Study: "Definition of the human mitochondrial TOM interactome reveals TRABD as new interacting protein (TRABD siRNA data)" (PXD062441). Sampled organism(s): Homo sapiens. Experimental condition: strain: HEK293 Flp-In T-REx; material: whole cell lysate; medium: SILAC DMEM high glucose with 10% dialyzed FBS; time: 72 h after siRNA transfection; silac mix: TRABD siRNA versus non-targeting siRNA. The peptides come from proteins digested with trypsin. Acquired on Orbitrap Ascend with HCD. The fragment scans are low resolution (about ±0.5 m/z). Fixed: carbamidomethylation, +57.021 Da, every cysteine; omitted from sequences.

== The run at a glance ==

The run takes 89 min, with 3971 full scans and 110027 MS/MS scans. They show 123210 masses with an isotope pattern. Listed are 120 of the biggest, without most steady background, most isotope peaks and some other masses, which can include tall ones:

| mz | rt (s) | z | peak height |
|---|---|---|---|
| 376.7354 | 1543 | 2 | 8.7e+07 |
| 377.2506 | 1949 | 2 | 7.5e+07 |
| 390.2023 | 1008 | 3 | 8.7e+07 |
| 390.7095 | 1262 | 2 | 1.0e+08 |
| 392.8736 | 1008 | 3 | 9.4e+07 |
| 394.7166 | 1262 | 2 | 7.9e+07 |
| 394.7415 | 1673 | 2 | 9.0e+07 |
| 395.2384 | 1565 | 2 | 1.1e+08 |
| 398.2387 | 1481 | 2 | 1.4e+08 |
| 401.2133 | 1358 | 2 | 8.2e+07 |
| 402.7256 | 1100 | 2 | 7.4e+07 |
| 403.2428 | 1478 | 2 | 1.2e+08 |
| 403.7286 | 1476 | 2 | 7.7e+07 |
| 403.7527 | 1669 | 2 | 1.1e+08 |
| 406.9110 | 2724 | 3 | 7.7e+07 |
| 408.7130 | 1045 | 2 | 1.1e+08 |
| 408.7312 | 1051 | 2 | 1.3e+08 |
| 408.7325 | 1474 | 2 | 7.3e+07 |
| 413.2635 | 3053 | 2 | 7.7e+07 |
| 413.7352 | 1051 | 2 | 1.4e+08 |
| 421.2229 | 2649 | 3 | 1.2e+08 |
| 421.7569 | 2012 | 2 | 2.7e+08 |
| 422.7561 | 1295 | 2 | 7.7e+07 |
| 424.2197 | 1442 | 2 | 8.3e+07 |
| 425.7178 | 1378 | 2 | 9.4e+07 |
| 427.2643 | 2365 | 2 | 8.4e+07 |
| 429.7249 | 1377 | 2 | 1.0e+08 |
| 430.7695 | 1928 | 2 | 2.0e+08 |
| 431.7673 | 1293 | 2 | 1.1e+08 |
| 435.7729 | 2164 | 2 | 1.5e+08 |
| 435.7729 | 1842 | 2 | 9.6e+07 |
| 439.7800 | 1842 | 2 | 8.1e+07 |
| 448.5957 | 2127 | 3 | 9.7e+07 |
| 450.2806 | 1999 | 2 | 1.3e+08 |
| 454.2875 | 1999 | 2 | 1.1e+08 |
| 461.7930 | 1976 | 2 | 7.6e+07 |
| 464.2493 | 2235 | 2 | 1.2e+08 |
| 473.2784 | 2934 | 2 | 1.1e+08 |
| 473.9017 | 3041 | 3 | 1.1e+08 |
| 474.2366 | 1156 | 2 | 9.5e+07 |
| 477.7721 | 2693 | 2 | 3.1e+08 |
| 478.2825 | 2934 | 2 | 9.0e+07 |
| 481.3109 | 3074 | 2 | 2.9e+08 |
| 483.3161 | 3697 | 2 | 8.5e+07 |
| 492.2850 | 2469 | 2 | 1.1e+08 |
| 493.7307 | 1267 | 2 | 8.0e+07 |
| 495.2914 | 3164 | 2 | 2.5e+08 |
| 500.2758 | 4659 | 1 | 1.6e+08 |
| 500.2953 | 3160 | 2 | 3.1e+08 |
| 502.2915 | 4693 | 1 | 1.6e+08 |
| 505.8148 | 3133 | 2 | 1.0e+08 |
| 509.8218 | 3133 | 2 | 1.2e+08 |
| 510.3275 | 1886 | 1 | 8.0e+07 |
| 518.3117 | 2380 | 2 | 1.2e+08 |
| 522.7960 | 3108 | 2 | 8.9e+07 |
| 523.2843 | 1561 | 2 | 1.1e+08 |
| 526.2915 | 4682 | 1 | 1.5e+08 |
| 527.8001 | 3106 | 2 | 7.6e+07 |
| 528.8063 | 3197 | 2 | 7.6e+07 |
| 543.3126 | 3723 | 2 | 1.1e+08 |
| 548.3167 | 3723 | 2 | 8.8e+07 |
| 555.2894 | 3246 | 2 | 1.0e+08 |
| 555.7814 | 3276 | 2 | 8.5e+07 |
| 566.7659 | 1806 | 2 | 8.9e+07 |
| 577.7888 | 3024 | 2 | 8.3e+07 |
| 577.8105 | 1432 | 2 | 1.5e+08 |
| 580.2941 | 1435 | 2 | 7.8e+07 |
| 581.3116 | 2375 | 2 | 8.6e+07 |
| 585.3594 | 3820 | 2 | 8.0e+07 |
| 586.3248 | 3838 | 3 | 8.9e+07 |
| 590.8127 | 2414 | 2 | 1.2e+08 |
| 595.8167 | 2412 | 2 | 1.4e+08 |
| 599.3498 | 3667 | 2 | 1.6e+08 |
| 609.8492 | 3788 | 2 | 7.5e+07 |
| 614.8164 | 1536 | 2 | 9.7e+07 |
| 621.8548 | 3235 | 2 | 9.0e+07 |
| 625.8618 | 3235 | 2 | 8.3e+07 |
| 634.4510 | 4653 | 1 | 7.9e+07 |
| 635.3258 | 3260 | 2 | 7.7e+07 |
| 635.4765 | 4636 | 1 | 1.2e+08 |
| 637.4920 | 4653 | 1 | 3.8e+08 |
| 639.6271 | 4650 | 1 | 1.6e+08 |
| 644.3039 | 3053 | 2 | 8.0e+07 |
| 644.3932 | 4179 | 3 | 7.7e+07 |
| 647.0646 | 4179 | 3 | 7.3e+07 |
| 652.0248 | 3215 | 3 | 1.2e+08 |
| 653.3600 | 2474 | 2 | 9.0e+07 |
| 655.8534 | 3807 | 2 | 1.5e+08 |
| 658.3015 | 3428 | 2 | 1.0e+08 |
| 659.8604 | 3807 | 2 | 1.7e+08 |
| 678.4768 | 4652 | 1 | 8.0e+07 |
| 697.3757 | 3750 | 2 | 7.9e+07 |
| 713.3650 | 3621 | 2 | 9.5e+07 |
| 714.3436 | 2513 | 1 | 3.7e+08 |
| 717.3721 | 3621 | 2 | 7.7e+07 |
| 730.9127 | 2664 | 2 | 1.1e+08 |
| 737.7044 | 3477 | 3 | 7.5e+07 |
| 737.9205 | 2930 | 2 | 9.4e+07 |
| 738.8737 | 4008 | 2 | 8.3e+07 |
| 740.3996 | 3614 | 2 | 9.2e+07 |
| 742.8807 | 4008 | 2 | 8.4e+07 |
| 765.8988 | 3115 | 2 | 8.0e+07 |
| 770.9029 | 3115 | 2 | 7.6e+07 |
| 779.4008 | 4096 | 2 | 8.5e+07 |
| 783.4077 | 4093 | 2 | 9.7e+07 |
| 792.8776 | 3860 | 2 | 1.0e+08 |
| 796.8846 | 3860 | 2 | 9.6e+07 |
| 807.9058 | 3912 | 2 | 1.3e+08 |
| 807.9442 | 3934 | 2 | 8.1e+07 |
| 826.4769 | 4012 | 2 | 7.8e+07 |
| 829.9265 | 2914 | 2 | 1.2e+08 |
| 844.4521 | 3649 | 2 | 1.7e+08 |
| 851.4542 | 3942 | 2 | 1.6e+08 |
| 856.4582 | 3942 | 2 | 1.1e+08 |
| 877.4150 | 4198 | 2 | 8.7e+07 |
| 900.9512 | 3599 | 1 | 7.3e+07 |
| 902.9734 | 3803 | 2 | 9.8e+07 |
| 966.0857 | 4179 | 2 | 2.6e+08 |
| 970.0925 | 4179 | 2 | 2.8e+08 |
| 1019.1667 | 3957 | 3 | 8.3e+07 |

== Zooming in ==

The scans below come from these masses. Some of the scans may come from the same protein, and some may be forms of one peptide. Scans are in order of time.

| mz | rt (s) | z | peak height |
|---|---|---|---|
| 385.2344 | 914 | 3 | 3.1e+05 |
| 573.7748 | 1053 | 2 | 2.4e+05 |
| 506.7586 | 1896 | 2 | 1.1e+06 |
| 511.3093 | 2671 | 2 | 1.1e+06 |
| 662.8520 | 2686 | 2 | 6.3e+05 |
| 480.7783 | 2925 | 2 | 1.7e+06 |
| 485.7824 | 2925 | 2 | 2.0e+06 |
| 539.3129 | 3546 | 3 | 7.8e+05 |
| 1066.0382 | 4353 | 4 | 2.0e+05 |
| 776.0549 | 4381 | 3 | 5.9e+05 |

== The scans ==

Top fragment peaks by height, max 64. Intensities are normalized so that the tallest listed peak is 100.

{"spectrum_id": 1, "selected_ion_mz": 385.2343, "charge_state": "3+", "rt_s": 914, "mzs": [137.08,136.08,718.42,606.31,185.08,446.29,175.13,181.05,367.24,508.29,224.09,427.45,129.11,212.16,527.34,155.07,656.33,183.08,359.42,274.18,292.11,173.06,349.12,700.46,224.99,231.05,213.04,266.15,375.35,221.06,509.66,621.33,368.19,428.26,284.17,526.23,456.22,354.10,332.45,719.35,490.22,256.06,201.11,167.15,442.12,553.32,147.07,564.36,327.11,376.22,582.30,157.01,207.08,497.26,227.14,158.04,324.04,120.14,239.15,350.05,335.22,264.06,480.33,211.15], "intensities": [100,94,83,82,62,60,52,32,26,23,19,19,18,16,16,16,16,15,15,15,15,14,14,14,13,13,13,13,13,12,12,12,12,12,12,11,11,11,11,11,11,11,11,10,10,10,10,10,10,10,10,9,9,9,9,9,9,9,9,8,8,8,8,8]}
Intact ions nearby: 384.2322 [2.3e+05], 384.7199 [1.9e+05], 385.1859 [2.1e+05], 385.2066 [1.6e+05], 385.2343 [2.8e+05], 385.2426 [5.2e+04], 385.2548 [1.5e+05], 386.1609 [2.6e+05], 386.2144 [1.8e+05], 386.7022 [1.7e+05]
Peptide call: VISK(+8)PISEHK(+8), 99%
Protein: NAD-dependent malic enzyme, mitochondrial (ME2, P23368)
Peak assignments: y1 +K(+8) = 155.07 | y2 +H = 292.11 | y4 +SE = 508.29 | y5 +I = 621.33 | y6 +P = 718.42 | b6^2 = 324.04 | b7^2 +S = 367.24 | y1-H2O = 137.08 | a2 = 185.08 | y6 13C = 719.35

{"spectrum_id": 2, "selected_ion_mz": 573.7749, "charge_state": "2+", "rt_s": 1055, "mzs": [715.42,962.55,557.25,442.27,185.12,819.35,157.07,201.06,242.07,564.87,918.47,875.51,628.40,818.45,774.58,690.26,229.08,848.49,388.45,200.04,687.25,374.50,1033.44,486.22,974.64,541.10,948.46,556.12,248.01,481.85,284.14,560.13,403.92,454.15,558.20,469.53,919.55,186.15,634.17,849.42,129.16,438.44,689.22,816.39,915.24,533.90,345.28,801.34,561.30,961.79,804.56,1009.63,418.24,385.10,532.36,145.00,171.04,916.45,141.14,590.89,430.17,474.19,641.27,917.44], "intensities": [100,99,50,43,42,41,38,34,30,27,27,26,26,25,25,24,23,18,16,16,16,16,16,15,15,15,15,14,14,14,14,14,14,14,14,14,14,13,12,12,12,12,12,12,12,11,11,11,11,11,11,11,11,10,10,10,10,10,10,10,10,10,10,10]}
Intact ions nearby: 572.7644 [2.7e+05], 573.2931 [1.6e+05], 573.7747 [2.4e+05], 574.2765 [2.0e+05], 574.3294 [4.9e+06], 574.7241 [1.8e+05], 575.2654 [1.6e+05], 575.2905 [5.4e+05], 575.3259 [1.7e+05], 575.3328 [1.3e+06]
Peptide call: LASCSADGTVR(+10), 99%
Protein: Striatin-4 (STRN4, Q9NRL3)
Peak assignments: y2 +VR(+10) = 284.14 | y4 +GT = 442.27 | y5 +D = 557.25 | y6 +A = 628.40 | y7 +S = 715.42 | y8 +C = 875.51 | y8^2 = 438.44 | y9 +S = 962.55 | y9^2 = 481.85 | y10 +A = 1033.44 | b7-H2O = 687.25 | a2 = 157.07 | y1 or b2 = 185.12 | prec-H2O^2 = 564.87 | y5 13C = 558.20

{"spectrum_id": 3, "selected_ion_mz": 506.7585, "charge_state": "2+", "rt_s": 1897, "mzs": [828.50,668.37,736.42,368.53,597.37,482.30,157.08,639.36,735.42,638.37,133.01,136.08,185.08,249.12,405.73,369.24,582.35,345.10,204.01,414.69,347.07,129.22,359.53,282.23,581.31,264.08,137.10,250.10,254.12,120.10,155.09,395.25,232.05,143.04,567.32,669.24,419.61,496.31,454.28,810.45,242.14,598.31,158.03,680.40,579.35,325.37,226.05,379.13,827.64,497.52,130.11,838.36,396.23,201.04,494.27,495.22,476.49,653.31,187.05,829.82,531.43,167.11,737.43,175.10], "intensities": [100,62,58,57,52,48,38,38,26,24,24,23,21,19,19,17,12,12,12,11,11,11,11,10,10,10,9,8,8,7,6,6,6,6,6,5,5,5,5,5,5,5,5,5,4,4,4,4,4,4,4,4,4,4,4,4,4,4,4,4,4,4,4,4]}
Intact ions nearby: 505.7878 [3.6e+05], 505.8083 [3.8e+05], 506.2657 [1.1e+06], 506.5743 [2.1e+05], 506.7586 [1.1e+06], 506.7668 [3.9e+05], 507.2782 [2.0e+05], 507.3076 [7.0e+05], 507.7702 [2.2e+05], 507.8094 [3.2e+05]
Peptide call: ALCADLSPR(+10), 99%
Protein: Xaa-Pro aminopeptidase 1 (XPNPEP1, Q9NQW7)
Peak assignments: y2 +PR(+10) = 282.23 | y3 +S = 369.24 | y4 +L = 482.30 | y5 +D = 597.37 | y6 +A = 668.37 | y7 +C = 828.50 | y7^2 = 414.69 | b3 +ALC = 345.10 | y5-H2O = 579.35 | y7-H2O^2 = 405.73 | a2 = 157.08 | y1 or b2 = 185.08 | y5 13C = 598.31 | y6 13C = 669.24

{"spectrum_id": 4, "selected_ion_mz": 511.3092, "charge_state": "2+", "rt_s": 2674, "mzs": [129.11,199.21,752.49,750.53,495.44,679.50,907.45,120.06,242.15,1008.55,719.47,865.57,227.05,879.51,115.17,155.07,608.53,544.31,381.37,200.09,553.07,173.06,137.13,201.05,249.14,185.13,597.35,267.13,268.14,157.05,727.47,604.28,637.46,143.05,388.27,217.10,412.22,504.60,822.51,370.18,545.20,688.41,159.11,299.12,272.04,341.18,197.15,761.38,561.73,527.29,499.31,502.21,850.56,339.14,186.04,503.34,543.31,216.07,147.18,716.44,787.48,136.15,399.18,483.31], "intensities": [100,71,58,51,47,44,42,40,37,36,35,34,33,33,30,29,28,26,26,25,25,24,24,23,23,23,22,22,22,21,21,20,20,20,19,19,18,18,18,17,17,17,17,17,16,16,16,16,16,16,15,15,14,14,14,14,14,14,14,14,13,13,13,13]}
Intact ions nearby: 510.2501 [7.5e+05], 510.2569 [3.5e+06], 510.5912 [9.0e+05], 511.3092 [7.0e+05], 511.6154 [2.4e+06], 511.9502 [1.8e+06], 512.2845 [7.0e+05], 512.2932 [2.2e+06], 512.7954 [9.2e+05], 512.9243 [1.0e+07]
Peptide call: AAEAAINILK(+8), 99%
Protein: Interferon-inducible double-stranded RNA-dependent protein kinase activator A (PRKRA, O75569)
Peak assignments: y1 +K(+8) = 155.07 | y3 +IL = 381.37 | y4 +N = 495.44 | y5 +I = 608.53 | y6 +A = 679.50 | y7 +A = 750.53 | y8 +E = 879.51 | b2 +AA = 143.05 | b3 +E = 272.04 | b6 +AAI = 527.29 | y1-H2O = 137.13 | b9-NH3 = 850.56 | a2 = 115.17 | prec-H2O^2 = 502.21

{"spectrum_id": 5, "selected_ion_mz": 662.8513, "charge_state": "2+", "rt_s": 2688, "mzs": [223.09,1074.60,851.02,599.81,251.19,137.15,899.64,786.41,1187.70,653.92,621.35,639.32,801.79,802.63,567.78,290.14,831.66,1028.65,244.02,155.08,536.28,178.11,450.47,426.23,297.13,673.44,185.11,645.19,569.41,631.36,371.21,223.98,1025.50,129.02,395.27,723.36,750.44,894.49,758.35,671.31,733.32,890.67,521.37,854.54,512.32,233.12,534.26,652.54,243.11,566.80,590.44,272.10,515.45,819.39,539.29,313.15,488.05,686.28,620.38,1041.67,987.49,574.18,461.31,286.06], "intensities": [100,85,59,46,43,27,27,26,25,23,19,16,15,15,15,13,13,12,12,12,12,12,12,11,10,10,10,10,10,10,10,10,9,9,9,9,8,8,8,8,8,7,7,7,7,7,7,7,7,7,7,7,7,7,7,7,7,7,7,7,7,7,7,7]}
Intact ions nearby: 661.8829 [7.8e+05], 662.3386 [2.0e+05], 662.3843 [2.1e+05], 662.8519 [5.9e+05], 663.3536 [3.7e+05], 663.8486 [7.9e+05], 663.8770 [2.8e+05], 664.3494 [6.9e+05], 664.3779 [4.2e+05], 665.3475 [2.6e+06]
Peptide call: HISDSVFLEAAK(+8), 99%
Protein: NAD-dependent malic enzyme, mitochondrial (ME2, P23368)
Peak assignments: y1 +K(+8) = 155.08 | y3 +AA = 297.13 | y4 +E = 426.23 | y5 +L = 539.29 | y6 +F = 686.28 | y9 +DSV = 987.49 | y10 +S = 1074.60 | y11 +I = 1187.70 | b2 +HI = 251.19 | b6 = 639.32 | b7 +F = 786.41 | b8^2 +L = 450.47 | b9 +E = 1028.65 | y1-H2O = 137.15 | y5-H2O = 521.37 | y8-H2O = 854.54 | b2-H2O = 233.12 | b6-H2O = 621.35 | a2 = 223.09 | a5 = 512.32 | prec-H2O^2 = 653.92

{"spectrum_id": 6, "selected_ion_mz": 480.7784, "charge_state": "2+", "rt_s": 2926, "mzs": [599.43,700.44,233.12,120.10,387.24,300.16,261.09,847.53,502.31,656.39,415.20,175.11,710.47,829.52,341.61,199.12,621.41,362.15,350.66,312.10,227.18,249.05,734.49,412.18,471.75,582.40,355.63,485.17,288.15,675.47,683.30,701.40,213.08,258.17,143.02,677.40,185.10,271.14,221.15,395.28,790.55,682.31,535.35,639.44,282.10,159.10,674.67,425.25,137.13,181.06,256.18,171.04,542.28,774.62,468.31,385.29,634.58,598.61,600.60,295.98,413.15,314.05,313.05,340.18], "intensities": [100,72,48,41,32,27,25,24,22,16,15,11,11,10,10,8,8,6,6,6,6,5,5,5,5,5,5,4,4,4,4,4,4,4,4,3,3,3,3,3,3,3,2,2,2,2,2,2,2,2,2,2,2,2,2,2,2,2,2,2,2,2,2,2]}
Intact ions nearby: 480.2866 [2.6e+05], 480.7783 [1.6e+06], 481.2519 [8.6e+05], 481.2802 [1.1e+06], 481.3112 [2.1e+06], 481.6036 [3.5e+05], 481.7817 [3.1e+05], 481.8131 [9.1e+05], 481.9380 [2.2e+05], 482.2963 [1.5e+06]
Peptide call: LFTPDVIR, 99%
Protein: NAD-dependent malic enzyme, mitochondrial (ME2, P23368)
Peak assignments: y1 +R = 175.11 | y2 +I = 288.15 | y3 +V = 387.24 | y4 +D = 502.31 | y5 +P = 599.43 | y5^2 = 300.16 | y6 +T = 700.44 | y6^2 = 350.66 | y7 +F = 847.53 | b2 +LF = 261.09 | b3 +T = 362.15 | y2-NH3 = 271.14 | y5-NH3 = 582.40 | y6-H2O = 682.31 | y6-H2O^2 = 341.61 | y7-H2O = 829.52 | y7-H2O^2 = 415.20 | a2 = 233.12 | imm F = 120.10 | y5 13C = 600.60 | y6 13C = 701.40

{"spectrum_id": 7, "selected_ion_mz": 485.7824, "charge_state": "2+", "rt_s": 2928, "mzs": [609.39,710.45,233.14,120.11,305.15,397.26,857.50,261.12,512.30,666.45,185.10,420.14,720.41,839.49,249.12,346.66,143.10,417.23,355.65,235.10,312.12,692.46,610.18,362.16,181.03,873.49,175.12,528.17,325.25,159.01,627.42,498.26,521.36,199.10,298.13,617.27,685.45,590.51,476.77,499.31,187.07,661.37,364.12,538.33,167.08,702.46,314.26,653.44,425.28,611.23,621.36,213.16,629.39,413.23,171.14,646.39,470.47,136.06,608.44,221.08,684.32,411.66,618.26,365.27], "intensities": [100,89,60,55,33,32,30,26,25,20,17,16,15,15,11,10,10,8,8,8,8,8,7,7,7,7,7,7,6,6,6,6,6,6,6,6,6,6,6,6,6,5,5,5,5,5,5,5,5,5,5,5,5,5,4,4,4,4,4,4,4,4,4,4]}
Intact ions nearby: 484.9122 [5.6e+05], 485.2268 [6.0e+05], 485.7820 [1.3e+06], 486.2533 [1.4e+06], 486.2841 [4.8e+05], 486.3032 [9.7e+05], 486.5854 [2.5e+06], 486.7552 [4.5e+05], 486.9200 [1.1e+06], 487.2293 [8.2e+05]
Against scan 6, the neutral mass is about 10.01 Da heavier. Shared peaks include that scan's b2 and b3. Moved by the same mass: scan 6's y1 to 185.10, y2 to 298.13, y3 to 397.26, y4 to 512.30, y5 to 609.39.
Peptide call: LFTPDVIR(+10), 99%
Protein: NAD-dependent malic enzyme, mitochondrial (ME2, P23368)
Peak assignments: y1 +R(+10) = 185.10 | y2 +I = 298.13 | y3 +V = 397.26 | y4 +D = 512.30 | y5 +P = 609.39 | y5^2 = 305.15 | y6 +T = 710.45 | y6^2 = 355.65 | y7 +F = 857.50 | b2 +LF = 261.12 | b3 +T = 362.16 | y1-H2O = 167.08 | y6-H2O = 692.46 | y6-H2O^2 = 346.66 | y7-H2O = 839.49 | a2 = 233.14 | prec-H2O^2 = 476.77 | imm F = 120.11

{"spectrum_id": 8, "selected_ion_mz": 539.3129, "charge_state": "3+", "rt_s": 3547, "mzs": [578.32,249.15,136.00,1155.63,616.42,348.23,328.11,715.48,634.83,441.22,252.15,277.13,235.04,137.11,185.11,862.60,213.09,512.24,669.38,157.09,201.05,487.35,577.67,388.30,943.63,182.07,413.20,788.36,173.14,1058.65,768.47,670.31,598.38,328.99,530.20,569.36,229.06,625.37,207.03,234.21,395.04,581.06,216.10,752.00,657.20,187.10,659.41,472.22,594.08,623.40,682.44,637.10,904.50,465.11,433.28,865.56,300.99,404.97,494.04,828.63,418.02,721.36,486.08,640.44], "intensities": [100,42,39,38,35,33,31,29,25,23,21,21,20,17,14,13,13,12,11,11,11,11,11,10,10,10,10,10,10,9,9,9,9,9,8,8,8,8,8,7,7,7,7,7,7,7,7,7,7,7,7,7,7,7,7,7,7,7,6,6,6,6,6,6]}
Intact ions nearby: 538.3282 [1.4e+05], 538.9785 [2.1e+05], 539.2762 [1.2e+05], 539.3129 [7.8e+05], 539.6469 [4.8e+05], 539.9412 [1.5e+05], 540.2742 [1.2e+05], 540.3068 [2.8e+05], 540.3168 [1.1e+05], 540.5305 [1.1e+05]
Peptide call: IYALPDDLVEVK(+8)PK(+8), 99%
Protein: Plastin-1 (PLS1, Q14651)
Peak assignments: y2 +PK(+8) = 252.15 | y3 +K(+8) = 388.30 | y4 +V = 487.35 | y5 +E = 616.42 | y6 +V = 715.48 | y7 +L = 828.63 | y8 +D = 943.63 | y8^2 = 472.22 | y9 +D = 1058.65 | y10 +P = 1155.63 | y10^2 = 578.32 | y11^2 +L = 634.83 | y13^2 +YA = 752.00 | b2 +IY = 277.13 | b3 +A = 348.23 | b7 = 788.36 | y2-H2O = 234.21 | y5-H2O = 598.38 | y10-H2O^2 = 569.36 | a2 = 249.15 | a4 = 433.28 | imm Y = 136.00

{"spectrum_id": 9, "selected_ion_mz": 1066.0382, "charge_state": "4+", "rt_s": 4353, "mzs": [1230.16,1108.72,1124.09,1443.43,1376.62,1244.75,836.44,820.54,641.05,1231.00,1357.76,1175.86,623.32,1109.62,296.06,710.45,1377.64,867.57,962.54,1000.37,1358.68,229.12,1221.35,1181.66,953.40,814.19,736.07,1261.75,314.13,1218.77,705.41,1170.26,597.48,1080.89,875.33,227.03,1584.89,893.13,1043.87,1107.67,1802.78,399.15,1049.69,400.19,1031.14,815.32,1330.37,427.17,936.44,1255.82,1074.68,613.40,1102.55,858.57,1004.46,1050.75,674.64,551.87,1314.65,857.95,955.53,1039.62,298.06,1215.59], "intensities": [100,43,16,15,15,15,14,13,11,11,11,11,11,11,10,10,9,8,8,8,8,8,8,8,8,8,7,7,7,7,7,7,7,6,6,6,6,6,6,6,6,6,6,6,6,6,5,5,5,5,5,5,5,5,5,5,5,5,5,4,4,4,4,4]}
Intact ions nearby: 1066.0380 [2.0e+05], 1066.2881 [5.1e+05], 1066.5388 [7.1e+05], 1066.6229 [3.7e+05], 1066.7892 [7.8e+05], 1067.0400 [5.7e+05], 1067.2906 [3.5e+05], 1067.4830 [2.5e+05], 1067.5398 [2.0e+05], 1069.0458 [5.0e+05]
Peptide call: IDSYQEPFTHSAPESIPDTFEDAVNILK(+8)PSTIIGVAGAGR(+10), 90%
Protein: NAD-dependent malic enzyme, mitochondrial (ME2, P23368)
Peak assignments: y7 = 597.48 | y8 +I = 710.45 | y12 = 1108.72 | y13 +K(+8) = 1244.75 | y13^2 = 623.32 | y14 +L = 1357.76 | y15^2 +I = 736.07 | y16 +N = 1584.89 | y20^2 = 1000.37 | y22^2 +TF = 1124.09 | y23^2 +D = 1181.66 | y24^2 +P = 1230.16 | y24^3 = 820.54 | y28^2 = 1443.43 | y34^3 = 1175.86 | b2 +ID = 229.12 | b12 = 1376.62 | b16 = 1802.78 | y24-H2O^2 = 1221.35 | b3-H2O = 298.06 | y28^3 or b8-H2O = 962.54 | y12 13C = 1109.62 | b12 13C = 1377.64

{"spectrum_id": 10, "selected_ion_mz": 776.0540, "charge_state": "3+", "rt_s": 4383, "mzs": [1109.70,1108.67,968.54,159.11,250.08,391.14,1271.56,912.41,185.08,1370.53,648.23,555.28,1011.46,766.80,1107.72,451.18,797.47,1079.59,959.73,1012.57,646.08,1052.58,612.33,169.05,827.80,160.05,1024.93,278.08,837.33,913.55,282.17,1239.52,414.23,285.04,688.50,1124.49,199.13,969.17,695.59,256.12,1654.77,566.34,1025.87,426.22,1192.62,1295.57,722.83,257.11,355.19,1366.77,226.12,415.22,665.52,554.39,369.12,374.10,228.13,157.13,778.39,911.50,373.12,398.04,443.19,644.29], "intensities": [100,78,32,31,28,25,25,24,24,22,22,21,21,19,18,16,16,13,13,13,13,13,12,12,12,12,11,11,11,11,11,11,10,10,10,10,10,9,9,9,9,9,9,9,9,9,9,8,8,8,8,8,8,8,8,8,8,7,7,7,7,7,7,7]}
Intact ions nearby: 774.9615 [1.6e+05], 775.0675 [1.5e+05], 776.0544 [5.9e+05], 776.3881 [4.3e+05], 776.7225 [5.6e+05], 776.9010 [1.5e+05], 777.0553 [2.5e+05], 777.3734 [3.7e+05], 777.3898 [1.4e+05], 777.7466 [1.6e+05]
Peptide call: NYLPAINGIVFLVDCADHER(+10), 99%
Protein: Small COPII coat GTPase SAR1B (SAR1B, Q9Y6B6)
Peak assignments: y1 +R(+10) = 185.08 | y3 +HE = 451.18 | y3^2 = 226.12 | y4 +D = 566.34 | y7 +DCA = 912.41 | y8 +V = 1011.46 | y9 +L = 1124.49 | y10 +F = 1271.56 | y11 +V = 1370.53 | y14 +NGI = 1654.77 | y14^2 = 827.80 | y17^2 +PAI = 968.54 | y17^3 = 646.08 | y18^2 +L = 1024.93 | b2 +NY = 278.08 | b3 +L = 391.14 | b3-H2O = 373.12 | b3-NH3 = 374.10 | a2 = 250.08 | a6 = 644.29 | y7 13C = 913.55 | y8 13C = 1012.57

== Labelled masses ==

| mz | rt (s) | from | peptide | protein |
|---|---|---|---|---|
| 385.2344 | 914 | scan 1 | VISK(+8)PISEHK(+8) | ME2 |
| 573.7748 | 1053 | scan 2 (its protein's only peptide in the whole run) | LASCSADGTVR(+10) | STRN4 (rests on one peptide) |
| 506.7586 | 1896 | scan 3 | ALCADLSPR(+10) | XPNPEP1 |
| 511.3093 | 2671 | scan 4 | AAEAAINILK(+8) | PRKRA |
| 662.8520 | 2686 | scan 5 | HISDSVFLEAAK(+8) | ME2 |
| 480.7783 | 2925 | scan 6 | LFTPDVIR | ME2 |
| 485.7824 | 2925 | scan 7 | LFTPDVIR(+10) | ME2 |
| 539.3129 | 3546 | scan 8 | IYALPDDLVEVK(+8)PK(+8) | PLS1 |
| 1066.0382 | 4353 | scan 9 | IDSYQEPFTHSAPESIPDTFEDAVNILK(+8)PSTIIGVAGAGR(+10) | ME2 |
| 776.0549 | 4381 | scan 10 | NYLPAINGIVFLVDCADHER(+10) | SAR1B |

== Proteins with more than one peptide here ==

- Scans 1, 5, 6, 7 and 9: 4 peptides of NAD-dependent malic enzyme, mitochondrial (ME2, P23368). These scans cover residues 297-306, 358-405 and 485-496 of its 584 residues.